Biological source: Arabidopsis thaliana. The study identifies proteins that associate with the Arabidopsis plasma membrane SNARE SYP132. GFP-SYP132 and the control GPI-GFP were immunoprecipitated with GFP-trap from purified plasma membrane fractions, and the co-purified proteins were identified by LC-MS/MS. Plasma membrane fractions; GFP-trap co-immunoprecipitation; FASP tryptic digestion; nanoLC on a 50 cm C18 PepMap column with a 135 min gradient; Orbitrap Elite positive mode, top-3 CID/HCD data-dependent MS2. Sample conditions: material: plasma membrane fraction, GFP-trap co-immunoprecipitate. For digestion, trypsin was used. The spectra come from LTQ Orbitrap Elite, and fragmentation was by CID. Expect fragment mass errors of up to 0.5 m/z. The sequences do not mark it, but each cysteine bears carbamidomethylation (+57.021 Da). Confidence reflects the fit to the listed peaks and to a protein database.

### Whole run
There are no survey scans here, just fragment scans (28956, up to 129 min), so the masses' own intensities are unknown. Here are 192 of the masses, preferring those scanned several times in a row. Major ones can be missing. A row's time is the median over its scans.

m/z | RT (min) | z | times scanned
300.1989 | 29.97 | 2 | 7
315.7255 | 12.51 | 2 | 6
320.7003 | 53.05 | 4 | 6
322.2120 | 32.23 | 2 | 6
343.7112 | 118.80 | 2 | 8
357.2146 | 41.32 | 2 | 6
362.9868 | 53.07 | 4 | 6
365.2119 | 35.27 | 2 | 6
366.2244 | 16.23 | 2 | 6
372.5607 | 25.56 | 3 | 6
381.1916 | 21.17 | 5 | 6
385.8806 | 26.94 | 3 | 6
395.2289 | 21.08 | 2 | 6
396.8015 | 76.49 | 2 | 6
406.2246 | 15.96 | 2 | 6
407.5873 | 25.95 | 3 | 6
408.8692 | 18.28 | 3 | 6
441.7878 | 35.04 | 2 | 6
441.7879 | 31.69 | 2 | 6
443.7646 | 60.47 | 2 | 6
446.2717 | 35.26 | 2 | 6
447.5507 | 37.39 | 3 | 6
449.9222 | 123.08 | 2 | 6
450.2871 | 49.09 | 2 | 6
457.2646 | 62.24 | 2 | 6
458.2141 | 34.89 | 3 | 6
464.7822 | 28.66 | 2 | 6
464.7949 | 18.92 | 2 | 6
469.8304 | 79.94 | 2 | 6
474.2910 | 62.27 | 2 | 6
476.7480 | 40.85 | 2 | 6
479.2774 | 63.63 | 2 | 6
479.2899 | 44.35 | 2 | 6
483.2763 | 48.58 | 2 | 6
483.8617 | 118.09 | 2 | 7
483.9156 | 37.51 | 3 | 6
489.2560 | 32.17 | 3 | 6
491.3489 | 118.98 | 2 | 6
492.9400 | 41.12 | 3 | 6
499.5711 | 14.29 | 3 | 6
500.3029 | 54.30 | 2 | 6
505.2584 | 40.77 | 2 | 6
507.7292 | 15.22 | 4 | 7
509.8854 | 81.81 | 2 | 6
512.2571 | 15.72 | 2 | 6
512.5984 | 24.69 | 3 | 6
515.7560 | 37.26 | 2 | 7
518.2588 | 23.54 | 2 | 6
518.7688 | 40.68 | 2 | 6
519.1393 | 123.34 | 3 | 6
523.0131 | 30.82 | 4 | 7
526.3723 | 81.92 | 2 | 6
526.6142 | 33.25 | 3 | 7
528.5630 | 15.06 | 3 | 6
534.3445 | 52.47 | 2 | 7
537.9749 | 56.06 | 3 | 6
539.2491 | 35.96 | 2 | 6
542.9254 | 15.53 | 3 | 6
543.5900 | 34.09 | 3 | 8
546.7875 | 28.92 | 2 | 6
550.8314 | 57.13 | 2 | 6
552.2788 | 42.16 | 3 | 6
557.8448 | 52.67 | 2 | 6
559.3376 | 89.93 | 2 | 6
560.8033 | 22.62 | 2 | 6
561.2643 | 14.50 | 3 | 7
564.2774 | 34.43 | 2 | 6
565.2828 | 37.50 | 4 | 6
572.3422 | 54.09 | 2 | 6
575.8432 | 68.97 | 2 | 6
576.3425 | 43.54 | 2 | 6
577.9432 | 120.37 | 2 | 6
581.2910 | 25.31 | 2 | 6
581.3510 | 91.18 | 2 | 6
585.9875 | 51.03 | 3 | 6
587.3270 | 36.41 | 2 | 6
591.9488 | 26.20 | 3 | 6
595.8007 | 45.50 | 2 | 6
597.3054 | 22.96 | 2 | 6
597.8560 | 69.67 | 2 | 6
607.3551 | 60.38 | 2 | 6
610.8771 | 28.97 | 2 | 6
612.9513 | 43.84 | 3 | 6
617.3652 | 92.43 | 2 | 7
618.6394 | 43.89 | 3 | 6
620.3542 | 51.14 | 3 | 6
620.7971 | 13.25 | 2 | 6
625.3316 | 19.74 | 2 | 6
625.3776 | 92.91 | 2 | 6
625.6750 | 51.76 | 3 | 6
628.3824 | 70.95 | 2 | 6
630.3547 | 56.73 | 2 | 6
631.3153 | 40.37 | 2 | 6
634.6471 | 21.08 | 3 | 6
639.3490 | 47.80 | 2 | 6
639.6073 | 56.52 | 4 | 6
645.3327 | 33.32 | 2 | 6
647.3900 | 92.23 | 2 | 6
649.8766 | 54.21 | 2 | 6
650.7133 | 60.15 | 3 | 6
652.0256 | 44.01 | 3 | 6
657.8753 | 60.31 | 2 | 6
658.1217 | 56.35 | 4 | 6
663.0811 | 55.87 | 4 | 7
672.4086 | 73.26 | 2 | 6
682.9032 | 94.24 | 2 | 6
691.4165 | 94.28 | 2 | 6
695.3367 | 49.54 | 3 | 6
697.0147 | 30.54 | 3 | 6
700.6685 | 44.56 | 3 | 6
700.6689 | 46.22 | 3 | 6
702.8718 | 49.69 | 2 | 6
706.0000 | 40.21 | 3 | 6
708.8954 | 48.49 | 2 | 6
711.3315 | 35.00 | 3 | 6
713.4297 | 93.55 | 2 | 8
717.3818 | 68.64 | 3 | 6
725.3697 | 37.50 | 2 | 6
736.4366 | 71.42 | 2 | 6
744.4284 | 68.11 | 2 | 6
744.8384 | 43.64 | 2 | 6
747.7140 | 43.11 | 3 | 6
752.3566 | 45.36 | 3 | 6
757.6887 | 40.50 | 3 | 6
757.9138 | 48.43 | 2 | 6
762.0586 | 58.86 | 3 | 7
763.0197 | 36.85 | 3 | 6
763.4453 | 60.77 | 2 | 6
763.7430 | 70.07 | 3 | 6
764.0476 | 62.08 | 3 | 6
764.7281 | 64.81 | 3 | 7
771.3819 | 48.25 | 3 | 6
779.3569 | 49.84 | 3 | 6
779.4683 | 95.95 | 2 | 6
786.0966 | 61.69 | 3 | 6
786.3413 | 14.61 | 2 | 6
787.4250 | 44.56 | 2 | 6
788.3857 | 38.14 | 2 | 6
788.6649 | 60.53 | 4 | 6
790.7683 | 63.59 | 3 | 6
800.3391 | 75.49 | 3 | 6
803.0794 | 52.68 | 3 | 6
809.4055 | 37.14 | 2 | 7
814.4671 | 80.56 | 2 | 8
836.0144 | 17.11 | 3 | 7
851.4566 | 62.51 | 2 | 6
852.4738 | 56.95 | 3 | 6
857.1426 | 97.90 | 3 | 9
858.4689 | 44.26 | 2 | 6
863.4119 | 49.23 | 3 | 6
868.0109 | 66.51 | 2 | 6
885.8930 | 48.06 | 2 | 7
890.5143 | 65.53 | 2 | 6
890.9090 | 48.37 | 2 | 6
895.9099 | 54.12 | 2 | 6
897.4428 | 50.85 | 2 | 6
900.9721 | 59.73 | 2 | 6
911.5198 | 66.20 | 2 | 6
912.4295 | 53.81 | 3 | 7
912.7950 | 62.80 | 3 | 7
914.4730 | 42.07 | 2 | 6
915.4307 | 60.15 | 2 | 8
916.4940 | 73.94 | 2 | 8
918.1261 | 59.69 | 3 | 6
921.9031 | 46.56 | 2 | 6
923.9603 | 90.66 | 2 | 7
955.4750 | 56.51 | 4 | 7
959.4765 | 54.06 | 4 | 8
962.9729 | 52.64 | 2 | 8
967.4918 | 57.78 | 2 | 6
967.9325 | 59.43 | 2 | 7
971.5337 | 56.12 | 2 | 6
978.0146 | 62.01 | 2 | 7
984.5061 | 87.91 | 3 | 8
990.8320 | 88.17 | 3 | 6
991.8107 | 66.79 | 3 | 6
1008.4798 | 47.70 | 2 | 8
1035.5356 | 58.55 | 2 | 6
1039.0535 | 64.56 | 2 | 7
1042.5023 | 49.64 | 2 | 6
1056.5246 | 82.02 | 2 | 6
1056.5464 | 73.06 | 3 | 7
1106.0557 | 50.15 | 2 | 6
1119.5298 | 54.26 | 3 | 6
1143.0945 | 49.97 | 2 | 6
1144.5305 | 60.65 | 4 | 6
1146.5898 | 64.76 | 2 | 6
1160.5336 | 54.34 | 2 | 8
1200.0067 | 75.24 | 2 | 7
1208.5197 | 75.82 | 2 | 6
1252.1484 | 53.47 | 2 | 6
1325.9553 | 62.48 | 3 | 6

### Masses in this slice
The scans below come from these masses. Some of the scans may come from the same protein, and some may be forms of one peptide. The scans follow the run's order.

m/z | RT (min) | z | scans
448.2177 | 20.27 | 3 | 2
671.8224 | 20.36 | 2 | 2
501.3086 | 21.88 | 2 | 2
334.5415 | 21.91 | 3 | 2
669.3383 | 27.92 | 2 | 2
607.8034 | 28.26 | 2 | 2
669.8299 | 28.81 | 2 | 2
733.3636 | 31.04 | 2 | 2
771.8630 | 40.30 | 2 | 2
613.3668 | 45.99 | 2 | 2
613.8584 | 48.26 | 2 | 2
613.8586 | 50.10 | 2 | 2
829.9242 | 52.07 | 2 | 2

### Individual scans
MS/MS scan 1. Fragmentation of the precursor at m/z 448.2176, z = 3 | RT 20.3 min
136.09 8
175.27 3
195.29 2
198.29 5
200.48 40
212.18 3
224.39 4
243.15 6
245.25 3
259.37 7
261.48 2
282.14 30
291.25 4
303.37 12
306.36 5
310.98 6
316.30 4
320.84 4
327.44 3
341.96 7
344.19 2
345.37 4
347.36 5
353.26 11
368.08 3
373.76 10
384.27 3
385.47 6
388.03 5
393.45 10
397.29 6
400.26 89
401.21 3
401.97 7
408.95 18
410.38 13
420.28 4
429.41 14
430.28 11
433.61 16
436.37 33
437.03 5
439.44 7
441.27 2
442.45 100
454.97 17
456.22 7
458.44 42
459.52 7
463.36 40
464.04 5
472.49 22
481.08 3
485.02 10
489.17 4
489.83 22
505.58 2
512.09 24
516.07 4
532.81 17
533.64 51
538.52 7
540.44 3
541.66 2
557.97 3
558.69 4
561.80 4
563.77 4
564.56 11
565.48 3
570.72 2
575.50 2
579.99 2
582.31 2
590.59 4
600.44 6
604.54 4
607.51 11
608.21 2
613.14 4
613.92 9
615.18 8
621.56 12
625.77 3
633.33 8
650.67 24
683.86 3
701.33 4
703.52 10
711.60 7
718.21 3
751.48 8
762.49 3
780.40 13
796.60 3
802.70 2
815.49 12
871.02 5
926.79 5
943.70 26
Ion assignments:
immonium Y 136.09
y1 175.27
y5²⁺ 282.14
y3 303.37
a3 316.30
b3 344.19
b6-H2O²⁺ 353.26
y4 400.26
y4 iso1 401.21
prec-H2O³⁺ 442.45
b8-H2O²⁺ 463.36
b8²⁺ 472.49
b9-H2O²⁺ 512.09
y10²⁺ 564.56
y11²⁺ 621.56
b7 780.40
b8 943.70
Peptide call: TNKYSEGYPGAR
Est. probability: 99%
Runners-up: none
Source protein: Serine hydroxymethyltransferase 1, mitochondrial (SHM1, Q9SZJ5) (or a close relative)

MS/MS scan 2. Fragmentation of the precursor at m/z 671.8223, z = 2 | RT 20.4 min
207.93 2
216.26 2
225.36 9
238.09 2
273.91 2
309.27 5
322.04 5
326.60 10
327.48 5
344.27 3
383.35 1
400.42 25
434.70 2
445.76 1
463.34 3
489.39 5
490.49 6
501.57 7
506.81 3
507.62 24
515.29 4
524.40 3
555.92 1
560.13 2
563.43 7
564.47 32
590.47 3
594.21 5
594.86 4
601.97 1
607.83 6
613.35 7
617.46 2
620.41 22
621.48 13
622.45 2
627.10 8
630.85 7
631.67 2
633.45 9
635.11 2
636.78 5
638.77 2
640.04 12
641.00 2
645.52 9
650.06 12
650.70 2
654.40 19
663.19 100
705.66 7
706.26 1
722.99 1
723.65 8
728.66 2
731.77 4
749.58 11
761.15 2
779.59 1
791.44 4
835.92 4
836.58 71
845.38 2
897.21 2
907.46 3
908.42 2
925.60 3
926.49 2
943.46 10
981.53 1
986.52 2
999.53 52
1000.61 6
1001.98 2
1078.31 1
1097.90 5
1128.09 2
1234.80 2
The same neutral mass as scan 1, at another charge and at about the same time. Recurring here: scan 1's b3, b8, y4 and y10²⁺.
Ion assignments:
b3-H2O 326.60
b3 344.27
y4 400.42
b4-H2O 489.39
b4-NH3 490.49
b4 507.62
y5 563.43
y10²⁺ 564.47
y6 620.41
prec-H2O²⁺ 663.19
b6-H2O 705.66
b6 723.65
y7 749.58
y8 836.58
b8-H2O 925.60
b8 943.46
y9 999.53
y9 iso1 1000.61
Peptide call: TNKYSEGYPGAR
Est. probability: 99%
Runners-up: none
Source protein: Serine hydroxymethyltransferase 1, mitochondrial (SHM1, Q9SZJ5) (or a close relative)

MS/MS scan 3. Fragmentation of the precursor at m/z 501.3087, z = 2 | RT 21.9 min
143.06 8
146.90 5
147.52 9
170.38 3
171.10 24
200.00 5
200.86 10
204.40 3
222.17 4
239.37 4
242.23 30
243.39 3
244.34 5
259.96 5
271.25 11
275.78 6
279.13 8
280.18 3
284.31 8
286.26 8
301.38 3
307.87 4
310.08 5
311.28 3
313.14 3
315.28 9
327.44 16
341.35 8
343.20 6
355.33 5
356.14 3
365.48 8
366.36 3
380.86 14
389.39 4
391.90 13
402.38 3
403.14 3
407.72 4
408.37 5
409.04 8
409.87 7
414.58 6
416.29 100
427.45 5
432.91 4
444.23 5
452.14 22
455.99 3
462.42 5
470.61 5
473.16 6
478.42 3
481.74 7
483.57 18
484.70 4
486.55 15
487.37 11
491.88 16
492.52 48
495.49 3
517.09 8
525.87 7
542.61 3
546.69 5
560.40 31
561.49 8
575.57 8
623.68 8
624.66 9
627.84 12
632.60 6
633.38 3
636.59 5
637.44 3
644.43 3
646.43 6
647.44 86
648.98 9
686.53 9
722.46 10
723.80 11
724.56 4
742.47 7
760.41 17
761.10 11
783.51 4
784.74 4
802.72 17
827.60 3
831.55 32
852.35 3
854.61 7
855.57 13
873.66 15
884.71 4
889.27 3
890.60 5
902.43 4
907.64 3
Ion assignments:
a2 143.06
b2 171.10
b3 242.23
y2-NH3 286.26
b4 355.33
y7²⁺ 380.86
y3 416.29
prec-H2O²⁺ 492.52
y5 560.40
y5 iso1 561.49
y6 647.44
y7-H2O 742.47
y7 760.41
y8 831.55
b9 855.57
Peptide call: VAALSGSLRK
Est. probability: 99%
Runners-up: none
Source protein: NADPH:quinone oxidoreductase (NQR, Q9LK88)

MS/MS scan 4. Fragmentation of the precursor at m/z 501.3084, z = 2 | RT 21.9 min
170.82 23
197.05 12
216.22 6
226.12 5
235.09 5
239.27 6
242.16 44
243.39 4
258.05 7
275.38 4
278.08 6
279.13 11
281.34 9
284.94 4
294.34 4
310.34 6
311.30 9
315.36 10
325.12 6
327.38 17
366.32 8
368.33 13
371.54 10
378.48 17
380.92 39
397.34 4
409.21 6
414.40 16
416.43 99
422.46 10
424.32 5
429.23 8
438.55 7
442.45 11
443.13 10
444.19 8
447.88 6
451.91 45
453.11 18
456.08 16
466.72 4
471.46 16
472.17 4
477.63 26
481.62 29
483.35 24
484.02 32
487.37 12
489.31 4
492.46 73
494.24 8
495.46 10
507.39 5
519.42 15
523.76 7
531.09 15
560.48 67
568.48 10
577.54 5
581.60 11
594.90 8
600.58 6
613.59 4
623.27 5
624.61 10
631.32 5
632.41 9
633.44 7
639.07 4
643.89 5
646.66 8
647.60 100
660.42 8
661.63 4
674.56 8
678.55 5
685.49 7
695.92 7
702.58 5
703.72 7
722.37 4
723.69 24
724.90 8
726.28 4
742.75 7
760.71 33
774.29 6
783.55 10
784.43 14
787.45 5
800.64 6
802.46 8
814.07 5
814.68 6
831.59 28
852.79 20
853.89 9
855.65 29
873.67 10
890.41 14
Same precursor as scan 3 and at about the same time. Recurring here: scan 3's b3, b9, y3, y5, y6, y7, y7²⁺ and y8.
Ion assignments:
b3 242.16
a4 327.38
y7²⁺ 380.92
y3 416.43
b5-H2O 424.32
b5 442.45
y9²⁺ 451.91
prec-H2O²⁺ 492.46
y5 560.48
b7-H2O 568.48
y6 647.60
y7 760.71
y8-NH3 814.68
y8 831.59
b9 855.65
Peptide call: VAALSGSLRK
Est. probability: 98%
Runners-up: none
Source protein: NADPH:quinone oxidoreductase (NQR, Q9LK88)

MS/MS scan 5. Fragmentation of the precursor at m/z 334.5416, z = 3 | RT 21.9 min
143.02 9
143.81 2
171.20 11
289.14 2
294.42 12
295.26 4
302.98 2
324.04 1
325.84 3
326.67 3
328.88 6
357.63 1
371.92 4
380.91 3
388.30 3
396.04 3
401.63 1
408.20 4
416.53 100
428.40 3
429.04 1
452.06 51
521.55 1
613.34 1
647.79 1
Ion assignments:
b2 171.20
prec-H2O³⁺ 328.88
y7-H2O²⁺ 371.92
y7²⁺ 380.91
y3 or y8²⁺ 416.53
b9²⁺ 428.40
y9²⁺ 452.06
Peptide call: VAALSGSLRK
Est. probability: 98%
Runners-up: none
Source protein: NADPH:quinone oxidoreductase (NQR, Q9LK88)

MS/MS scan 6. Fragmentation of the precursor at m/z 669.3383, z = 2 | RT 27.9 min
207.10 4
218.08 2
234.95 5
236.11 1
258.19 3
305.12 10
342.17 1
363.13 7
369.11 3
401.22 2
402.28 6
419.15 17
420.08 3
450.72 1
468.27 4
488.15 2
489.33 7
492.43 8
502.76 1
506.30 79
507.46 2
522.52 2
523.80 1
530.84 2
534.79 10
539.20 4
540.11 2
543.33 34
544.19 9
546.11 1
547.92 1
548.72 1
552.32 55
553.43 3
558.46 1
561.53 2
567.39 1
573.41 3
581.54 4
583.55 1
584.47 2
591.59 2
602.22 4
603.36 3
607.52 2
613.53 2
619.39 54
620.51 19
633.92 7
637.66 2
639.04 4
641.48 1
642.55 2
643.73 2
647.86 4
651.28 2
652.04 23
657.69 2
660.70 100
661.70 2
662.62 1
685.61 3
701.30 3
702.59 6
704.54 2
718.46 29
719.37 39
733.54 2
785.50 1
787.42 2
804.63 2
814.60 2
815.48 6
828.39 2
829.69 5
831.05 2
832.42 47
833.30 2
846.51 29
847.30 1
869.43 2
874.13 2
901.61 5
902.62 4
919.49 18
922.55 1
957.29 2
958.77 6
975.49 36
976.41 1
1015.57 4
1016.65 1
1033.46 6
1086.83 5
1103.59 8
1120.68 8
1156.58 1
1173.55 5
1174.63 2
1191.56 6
Ion assignments:
a2 207.10
y3 305.12
b3 363.13
y4-NH3 402.28
y4 419.15
y4 iso1 420.08
y5-NH3 489.33
y5 506.30
y5 iso1 507.46
y10-H2O²⁺ 543.33
y10²⁺ 552.32
y6 619.39
y6 iso1 620.51
y11²⁺ 633.92
prec-H2O²⁺ 660.70
y7 718.46
b6 719.37
b7-NH3 815.48
b7 832.42
b7 iso1 833.30
y8 846.51
b8-H2O 901.61
b8 919.49
y9 975.49
y9 iso1 976.41
b9-H2O 1015.57
b9-H2O iso1 1016.65
b9 1033.46
y10 1103.59
b10 1120.68
b11-H2O 1173.55
b11 1191.56
Peptide call: AYQEQVLSNSAK
Est. probability: 99%
Runners-up: none
Source protein: Serine hydroxymethyltransferase 1, mitochondrial (SHM1, Q9SZJ5)

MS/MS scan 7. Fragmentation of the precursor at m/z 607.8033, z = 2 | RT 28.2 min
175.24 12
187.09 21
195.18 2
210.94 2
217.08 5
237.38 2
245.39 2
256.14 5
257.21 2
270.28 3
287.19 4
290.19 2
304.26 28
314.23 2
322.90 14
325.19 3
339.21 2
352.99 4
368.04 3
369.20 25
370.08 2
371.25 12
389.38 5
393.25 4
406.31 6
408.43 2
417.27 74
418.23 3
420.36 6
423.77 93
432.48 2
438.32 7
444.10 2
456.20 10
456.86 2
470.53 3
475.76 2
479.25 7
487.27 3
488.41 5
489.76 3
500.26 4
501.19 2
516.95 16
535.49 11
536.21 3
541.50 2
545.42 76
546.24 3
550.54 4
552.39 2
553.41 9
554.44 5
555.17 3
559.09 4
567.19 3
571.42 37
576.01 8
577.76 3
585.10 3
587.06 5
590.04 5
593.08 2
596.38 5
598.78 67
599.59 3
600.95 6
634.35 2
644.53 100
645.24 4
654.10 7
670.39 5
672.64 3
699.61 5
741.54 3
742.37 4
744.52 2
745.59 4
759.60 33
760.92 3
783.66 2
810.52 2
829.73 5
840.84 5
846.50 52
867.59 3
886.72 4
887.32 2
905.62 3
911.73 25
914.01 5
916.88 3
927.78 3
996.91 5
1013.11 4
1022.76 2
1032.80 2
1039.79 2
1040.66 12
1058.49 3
Ion assignments:
y1 175.24
y2 304.26
y5²⁺ 322.90
b4 369.20
b4 iso1 370.08
y6-H2O²⁺ 371.25
y3 417.27
y3 iso1 418.23
y7²⁺ 423.77
b5-H2O 438.32
b5 456.20
y9²⁺ 516.95
y4 545.42
y4 iso1 546.24
b6-H2O 553.41
b6 571.42
prec-H2O²⁺ 598.78
y5 644.53
b7 670.39
y6-H2O 741.54
y6 759.60
y7 846.50
b9 911.73
b10 1040.66
Peptide call: [Gln->pyro-Glu]-QAGESDVKIER
Est. probability: 99%
Runners-up: none
Source protein: Vacuolar-sorting protein BRO1 (BRO1, F4HXZ1)

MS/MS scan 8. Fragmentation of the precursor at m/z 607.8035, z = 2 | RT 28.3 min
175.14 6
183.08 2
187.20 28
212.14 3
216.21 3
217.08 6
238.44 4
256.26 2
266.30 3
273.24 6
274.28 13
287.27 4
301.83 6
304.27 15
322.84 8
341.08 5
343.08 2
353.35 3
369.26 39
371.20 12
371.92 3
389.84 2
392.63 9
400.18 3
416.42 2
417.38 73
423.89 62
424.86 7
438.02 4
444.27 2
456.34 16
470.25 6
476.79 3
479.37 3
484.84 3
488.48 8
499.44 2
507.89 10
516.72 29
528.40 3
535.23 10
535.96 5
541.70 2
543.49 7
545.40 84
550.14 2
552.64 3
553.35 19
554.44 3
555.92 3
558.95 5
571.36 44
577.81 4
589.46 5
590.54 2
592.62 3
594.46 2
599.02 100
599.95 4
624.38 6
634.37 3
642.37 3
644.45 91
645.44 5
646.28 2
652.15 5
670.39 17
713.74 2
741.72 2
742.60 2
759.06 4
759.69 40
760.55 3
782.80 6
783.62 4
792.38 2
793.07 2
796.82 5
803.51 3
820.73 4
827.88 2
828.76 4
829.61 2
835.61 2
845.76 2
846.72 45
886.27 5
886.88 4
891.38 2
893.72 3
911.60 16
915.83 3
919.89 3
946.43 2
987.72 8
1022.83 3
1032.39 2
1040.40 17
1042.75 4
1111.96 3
The same precursor as scan 7 and at about the same time. The peaks in common include scan 7's y2, y3, y4, y5, y5²⁺, y6, y7 and y7²⁺.
Ion assignments:
a3 212.14
y2-NH3 287.27
y2 304.27
y5²⁺ 322.84
b4 369.26
y3 417.38
y7²⁺ 423.89
b5 456.34
y8²⁺ 488.48
y9-H2O²⁺ 507.89
y4-NH3 528.40
y4 545.40
b6-H2O 553.35
b6 571.36
prec-H2O²⁺ 599.02
a7 642.37
y5 644.45
y5 iso1 645.44
b7 670.39
y6 759.69
y6 iso1 760.55
y7 846.72
b9 911.60
Peptide call: [Gln->pyro-Glu]-QAGESDVKIER
Est. probability: 99%
Runners-up: none
Source protein: Vacuolar-sorting protein BRO1 (BRO1, F4HXZ1)

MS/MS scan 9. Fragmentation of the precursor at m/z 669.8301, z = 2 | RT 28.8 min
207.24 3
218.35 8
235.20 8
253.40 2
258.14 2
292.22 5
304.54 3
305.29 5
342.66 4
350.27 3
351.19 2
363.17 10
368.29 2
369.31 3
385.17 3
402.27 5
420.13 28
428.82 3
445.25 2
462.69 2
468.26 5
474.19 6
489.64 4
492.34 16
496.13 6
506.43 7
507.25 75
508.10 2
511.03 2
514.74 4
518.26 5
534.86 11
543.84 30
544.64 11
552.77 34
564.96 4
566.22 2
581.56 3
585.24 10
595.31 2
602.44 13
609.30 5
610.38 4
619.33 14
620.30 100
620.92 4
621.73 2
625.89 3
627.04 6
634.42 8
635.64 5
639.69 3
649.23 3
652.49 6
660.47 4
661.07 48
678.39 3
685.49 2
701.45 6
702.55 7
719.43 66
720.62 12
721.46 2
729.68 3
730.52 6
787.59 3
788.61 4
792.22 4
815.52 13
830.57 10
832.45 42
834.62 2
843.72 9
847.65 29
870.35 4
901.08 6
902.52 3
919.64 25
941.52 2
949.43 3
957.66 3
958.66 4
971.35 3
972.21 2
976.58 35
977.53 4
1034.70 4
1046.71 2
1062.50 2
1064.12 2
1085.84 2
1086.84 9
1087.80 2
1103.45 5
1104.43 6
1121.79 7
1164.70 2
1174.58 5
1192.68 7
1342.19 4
Relative to scan 6, this peptide measures about 0.98 Da heavier. The peaks in common include that scan's b3, b7, b8, y3 and y10²⁺.
Ion assignments:
a2 207.24
y2 218.35
b2 235.20
y3 305.29
b3 363.17
y4-H2O 402.27
y4 420.13
b4-H2O 474.19
b4 492.34
y5 507.25
y5 iso1 508.10
y10-H2O²⁺ 543.84
y10²⁺ 552.77
b5-H2O or y6-H2O 602.44
y6 or b5 620.30
prec-H2O²⁺ 661.07
y7 719.43
y7 iso1 720.62
b7-NH3 815.52
y8-NH3 830.57
b7 832.45
y8 847.65
b8-NH3 902.52
b8 919.64
y9-H2O 958.66
y9 976.58
y9 iso1 977.53
b9 1034.70
b10-H2O 1103.45
b11-H2O 1174.58
b11 1192.68
Peptide call: AYQEQVLSN[Deamidated]SAK
Est. probability: 99%
Runners-up: none
Source protein: Serine hydroxymethyltransferase 1, mitochondrial (SHM1, Q9SZJ5)

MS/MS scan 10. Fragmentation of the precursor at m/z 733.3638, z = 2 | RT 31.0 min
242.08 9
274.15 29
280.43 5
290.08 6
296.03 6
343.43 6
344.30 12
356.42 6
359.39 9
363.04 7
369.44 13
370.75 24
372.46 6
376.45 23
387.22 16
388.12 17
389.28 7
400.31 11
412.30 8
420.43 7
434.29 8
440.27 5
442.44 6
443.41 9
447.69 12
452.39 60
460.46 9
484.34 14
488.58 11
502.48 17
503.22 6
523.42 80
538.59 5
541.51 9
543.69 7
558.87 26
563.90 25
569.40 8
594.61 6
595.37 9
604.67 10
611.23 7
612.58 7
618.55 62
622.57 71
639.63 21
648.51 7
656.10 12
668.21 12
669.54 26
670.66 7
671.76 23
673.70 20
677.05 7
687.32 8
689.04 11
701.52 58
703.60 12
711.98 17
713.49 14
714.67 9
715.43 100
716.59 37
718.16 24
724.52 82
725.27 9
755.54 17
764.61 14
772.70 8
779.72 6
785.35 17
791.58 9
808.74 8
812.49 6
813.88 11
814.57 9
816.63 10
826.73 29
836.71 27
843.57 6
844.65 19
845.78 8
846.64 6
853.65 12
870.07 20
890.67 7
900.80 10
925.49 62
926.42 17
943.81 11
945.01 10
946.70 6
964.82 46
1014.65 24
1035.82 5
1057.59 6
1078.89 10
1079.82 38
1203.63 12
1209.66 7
Ion assignments:
b4-H2O 369.44
b4 387.22
y4-H2O 434.29
y4 452.39
b5-H2O 484.34
b5 502.48
y5 523.42
b6-H2O 612.58
y6 622.57
y12²⁺ 648.51
y13²⁺ 677.05
b7-H2O 713.49
prec-H2O²⁺ 724.52
y8 836.71
b8 844.65
b8 iso1 845.78
b9 943.81
y9-H2O 946.70
y9 964.82
b10 1014.65
y10 1079.82
Peptide call: LGSEDQTIVAGTM[Oxidation]K
Est. probability: 99%
Runners-up: none
Source protein: Probable diphthine methyl ester synthase (At4g31790, O81769)

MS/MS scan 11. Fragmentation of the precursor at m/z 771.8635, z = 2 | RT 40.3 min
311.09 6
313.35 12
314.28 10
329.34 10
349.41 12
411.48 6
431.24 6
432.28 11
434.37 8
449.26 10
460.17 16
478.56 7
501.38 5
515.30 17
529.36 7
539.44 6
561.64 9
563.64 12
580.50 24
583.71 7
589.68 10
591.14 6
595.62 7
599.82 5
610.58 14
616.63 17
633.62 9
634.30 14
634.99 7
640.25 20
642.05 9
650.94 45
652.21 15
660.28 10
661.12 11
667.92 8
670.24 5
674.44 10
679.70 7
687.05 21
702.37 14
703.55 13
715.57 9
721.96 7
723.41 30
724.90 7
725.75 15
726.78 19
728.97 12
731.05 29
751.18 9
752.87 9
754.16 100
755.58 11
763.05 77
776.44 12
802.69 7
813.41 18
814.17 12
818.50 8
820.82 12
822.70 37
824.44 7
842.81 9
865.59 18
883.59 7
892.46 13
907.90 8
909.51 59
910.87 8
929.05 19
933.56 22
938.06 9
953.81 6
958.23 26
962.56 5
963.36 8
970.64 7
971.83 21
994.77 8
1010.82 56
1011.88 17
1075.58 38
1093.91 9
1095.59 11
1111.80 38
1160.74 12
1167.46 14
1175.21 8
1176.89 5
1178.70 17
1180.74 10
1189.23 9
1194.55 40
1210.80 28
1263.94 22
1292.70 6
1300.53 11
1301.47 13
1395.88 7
Ion assignments:
y3 349.41
b4 432.28
y5 563.64
b6-H2O 616.63
y12²⁺ 670.24
y6 723.41
prec-H2O²⁺ 763.05
b8-H2O 802.69
y7 822.70
y8 909.51
b9-H2O 962.56
y9 1010.82
y9 iso1 1011.88
b10 1095.59
y10 1111.80
b11-H2O 1176.89
b11 1194.55
y11 1210.80
Peptide call: GFQVTTSVCDVSSR
Est. probability: 99%
Runners-up: none
Source protein: Tropinone reductase homolog At2g29360 (SDR, Q9ZW19) (or a close relative)

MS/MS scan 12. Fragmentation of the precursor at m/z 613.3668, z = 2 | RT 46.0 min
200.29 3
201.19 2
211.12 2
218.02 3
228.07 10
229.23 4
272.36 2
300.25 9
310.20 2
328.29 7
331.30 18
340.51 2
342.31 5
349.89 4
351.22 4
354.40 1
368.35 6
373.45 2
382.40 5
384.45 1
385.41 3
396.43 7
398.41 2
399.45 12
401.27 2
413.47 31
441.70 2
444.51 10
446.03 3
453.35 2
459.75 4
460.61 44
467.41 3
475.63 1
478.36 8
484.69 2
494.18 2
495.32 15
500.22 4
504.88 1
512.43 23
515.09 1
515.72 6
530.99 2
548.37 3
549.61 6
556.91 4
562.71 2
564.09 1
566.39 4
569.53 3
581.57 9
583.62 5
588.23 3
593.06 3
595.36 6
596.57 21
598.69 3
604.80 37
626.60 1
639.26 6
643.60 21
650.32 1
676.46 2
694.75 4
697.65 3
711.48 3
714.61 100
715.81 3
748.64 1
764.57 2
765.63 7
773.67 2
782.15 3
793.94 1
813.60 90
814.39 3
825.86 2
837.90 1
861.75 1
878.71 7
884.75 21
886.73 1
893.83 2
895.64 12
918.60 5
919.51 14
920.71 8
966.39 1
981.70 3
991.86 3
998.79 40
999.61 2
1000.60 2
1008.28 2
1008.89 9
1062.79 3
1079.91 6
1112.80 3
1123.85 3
Ion assignments:
y3 331.30
b3 342.31
a4 385.41
b4-NH3 396.43
b4 413.47
y4 444.51
b5-NH3 495.32
b5 512.43
b6-NH3 566.39
b6 583.62
prec-H2O²⁺ 604.80
y6 643.60
y7-NH3 697.65
b7 711.48
y7 714.61
b8-NH3 765.63
y8 813.60
b9-NH3 878.71
y9 884.75
b9 895.64
y10-NH3 981.70
y10 998.79
y10 iso1 999.61
b10 1008.89
b11-NH3 1062.79
b11 1079.91
y11 1112.80
Peptide call: INNAVAQALLAK
Est. probability: 99%
Runners-up: none
Source protein: Tryptophan synthase beta chain 1, chloroplastic (TSB1, P14671) (or a close relative)

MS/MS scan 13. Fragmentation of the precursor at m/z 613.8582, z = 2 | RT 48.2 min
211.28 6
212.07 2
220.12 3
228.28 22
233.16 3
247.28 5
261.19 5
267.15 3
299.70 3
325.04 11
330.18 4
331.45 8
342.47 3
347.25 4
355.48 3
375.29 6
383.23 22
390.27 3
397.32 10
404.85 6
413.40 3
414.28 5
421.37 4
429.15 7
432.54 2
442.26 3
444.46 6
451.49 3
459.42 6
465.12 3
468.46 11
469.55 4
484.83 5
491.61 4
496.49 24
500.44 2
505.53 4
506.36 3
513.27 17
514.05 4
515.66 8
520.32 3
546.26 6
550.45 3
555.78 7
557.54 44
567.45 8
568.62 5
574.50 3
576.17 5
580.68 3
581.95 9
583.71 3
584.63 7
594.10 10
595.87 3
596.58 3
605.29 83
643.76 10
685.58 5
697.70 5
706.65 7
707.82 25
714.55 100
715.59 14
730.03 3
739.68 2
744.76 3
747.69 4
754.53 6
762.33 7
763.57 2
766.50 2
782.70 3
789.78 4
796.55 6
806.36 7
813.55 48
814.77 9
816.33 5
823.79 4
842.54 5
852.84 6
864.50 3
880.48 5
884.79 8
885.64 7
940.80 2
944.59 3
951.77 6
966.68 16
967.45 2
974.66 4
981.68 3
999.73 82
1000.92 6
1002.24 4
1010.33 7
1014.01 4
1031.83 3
Against scan 12, this peptide measures about 0.98 Da heavier. The peaks in common include that scan's y3, y4, y6, y7 and y8.
Ion assignments:
b2-NH3 211.28
b2 228.28
y3 331.45
b4-NH3 397.32
b4 414.28
y4 444.46
b5-NH3 496.49
b5 513.27
y5 515.66
y11²⁺ 557.54
b6-NH3 567.45
prec-H2O²⁺ 605.29
y6 643.76
y7 714.55
y7 iso1 715.59
b8-NH3 766.50
y8 813.55
y10 999.73
y10 iso1 1000.92
Peptide call: INN[Deamidated]AVAQALLAK
Est. probability: 80%
Runners-up: something else [20%]
Source protein: Tryptophan synthase beta chain 1, chloroplastic (TSB1, P14671) (or a close relative), if the peptide is right

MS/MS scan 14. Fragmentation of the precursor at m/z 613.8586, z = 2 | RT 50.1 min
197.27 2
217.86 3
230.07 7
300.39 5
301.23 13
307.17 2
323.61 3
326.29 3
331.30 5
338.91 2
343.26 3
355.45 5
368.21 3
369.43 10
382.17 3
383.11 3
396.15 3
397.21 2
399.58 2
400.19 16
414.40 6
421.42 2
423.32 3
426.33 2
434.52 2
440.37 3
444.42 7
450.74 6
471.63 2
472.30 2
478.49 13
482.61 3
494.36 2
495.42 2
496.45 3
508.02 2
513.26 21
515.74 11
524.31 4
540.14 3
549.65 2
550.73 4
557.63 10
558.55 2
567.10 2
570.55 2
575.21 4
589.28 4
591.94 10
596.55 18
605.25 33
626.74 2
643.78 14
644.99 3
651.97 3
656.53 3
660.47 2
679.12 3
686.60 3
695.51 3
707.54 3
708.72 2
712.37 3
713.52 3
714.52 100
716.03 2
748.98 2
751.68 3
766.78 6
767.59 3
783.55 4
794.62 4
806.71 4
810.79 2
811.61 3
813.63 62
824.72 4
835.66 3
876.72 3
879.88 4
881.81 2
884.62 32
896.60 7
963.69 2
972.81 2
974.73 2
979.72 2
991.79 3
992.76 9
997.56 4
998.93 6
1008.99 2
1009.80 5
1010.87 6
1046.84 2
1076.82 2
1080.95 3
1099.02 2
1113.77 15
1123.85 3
Compared with scan 12, the neutral mass is about 0.98 Da heavier. Shared peaks include that scan's y3, y4, y6, y7, y8 and y9.
Ion assignments:
b3-NH3 326.29
y3 331.30
b3 343.26
b4 414.40
y4 444.42
b5-H2O 495.42
b5-NH3 496.45
b5 513.26
y5 515.74
y11²⁺ 557.63
prec-H2O²⁺ 605.25
y6 643.78
b7-NH3 695.51
b7 712.37
y7 714.52
b8 783.55
y8 813.63
y9 884.62
b9 896.60
b10-NH3 992.76
b10 1009.80
y11 1113.77
Peptide call: IN[Deamidated]NAVAQALLAK
Est. probability: 95%
Runners-up: INN[Deamidated]AVAQALLAK [5%]
Same sequence; the site is what is uncertain.
Source protein: Tryptophan synthase beta chain 1, chloroplastic (TSB1, P14671) (or a close relative)

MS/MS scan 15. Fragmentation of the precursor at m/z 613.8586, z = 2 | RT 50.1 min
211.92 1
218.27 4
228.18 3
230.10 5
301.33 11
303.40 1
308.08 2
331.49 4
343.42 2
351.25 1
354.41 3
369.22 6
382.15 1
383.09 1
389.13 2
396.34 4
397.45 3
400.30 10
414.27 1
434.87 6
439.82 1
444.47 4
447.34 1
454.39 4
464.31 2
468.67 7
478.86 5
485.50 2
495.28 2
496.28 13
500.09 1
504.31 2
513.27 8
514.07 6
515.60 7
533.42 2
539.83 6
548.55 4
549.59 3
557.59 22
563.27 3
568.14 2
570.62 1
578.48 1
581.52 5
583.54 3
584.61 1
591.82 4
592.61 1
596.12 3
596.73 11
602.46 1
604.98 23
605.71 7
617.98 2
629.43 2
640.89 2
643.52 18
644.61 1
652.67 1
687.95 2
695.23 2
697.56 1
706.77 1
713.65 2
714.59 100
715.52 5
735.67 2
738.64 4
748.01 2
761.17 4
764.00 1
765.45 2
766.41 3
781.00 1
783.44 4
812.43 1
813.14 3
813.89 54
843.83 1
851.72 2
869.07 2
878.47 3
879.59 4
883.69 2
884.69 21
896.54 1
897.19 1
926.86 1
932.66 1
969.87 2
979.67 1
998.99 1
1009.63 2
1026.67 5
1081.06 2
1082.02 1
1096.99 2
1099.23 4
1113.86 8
The same precursor as scan 14 and at about the same time. A modification may sit on another residue here, which would move the fragments between the two sites. Recurring here: that scan's y4, y5, y6, y7, y8, y9, y11 and y11²⁺.
Ion assignments:
y2 218.27
b2 228.18
y3 331.49
b3 343.42
b4-H2O 396.34
y4 444.47
b5-NH3 496.28
b5 513.27
y5 515.60
y11²⁺ 557.59
prec-H2O²⁺ 604.98
y6 643.52
y6 iso1 644.61
y7 714.59
y7 iso1 715.52
b8-H2O 765.45
b8-NH3 766.41
b8 783.44
y8 813.89
b9-NH3 879.59
y9 884.69
y11 1113.86
Peptide call: INN[Deamidated]AVAQALLAK
Est. probability: 50%
Runners-up: IN[Deamidated]NAVAQALLAK [50%]
Same sequence; the site is what is uncertain.
Source protein: Tryptophan synthase beta chain 1, chloroplastic (TSB1, P14671) (or a close relative)

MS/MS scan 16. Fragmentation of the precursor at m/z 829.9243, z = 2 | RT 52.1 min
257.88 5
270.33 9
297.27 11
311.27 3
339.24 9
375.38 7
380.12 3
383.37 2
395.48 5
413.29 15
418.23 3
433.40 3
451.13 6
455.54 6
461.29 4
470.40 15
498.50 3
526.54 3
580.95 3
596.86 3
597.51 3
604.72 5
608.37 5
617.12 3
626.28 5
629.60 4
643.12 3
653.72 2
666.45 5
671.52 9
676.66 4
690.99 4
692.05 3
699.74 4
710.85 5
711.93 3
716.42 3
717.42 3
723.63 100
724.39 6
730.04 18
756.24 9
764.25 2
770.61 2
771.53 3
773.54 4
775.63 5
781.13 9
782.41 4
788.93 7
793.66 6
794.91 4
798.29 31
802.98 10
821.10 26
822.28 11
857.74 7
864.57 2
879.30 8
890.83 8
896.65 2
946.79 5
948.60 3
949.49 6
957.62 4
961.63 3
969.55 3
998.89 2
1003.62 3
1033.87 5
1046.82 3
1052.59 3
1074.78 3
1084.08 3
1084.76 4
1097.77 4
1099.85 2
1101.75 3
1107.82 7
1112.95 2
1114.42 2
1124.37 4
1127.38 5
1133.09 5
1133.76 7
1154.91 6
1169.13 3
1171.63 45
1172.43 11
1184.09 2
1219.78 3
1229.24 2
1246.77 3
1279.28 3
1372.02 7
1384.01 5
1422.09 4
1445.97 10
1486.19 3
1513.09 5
Ion assignments:
b3-H2O 270.33
b4 375.38
y3-H2O 395.48
y3 413.29
b5-H2O 470.40
y4 526.54
y5 597.51
b7-H2O 671.52
y13²⁺ 730.04
prec-H2O²⁺ 821.10
y7 857.74
b9 949.49
y9 1084.76
b11 1133.76
y10 1171.63
b12 1246.77
y12 1372.02
b13 1384.01
b14 1513.09
Peptide call: [Acetyl]-ASSSLSNLM[Oxidation]LAIHEK
Est. probability: 99%
Runners-up: none
Source protein: Vacuolar-sorting protein BRO1 (BRO1, F4HXZ1)

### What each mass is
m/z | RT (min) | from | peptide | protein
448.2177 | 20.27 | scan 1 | TNKYSEGYPGAR | SHM1 (or a close relative)
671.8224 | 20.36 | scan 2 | TNKYSEGYPGAR | SHM1 (or a close relative)
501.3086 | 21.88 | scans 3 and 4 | VAALSGSLRK | NQR
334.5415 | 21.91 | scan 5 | VAALSGSLRK | NQR
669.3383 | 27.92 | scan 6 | AYQEQVLSNSAK | SHM1
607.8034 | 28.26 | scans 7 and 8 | [Gln->pyro-Glu]-QAGESDVKIER | BRO1
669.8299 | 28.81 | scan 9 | AYQEQVLSN[Deamidated]SAK | SHM1
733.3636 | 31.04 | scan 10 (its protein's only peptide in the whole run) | LGSEDQTIVAGTM[Oxidation]K | At4g31790 (rests on one peptide)
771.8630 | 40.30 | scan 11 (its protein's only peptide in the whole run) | GFQVTTSVCDVSSR | SDR (or a close relative) (rests on one peptide)
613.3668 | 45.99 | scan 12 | INNAVAQALLAK | TSB1 (or a close relative)
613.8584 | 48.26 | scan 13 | INN[Deamidated]AVAQALLAK (uncertain) | TSB1 (or a close relative), if the peptide is right
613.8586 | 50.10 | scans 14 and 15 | IN[Deamidated]NAVAQALLAK (site uncertain) | TSB1 (or a close relative)
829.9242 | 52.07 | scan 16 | [Acetyl]-ASSSLSNLM[Oxidation]LAIHEK | BRO1

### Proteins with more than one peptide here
- Scans 1, 2, 6 and 9: 2 peptides of Serine hydroxymethyltransferase 1, mitochondrial (SHM1, Q9SZJ5). These scans cover residues 99-110 and 354-365 of its 517 residues. 1 of the peptides could also come from a close relative.
- Scans 7, 8 and 16: 2 peptides of Vacuolar-sorting protein BRO1 (BRO1, F4HXZ1). These scans cover residues 2-16 and 513-523 of its 846 residues.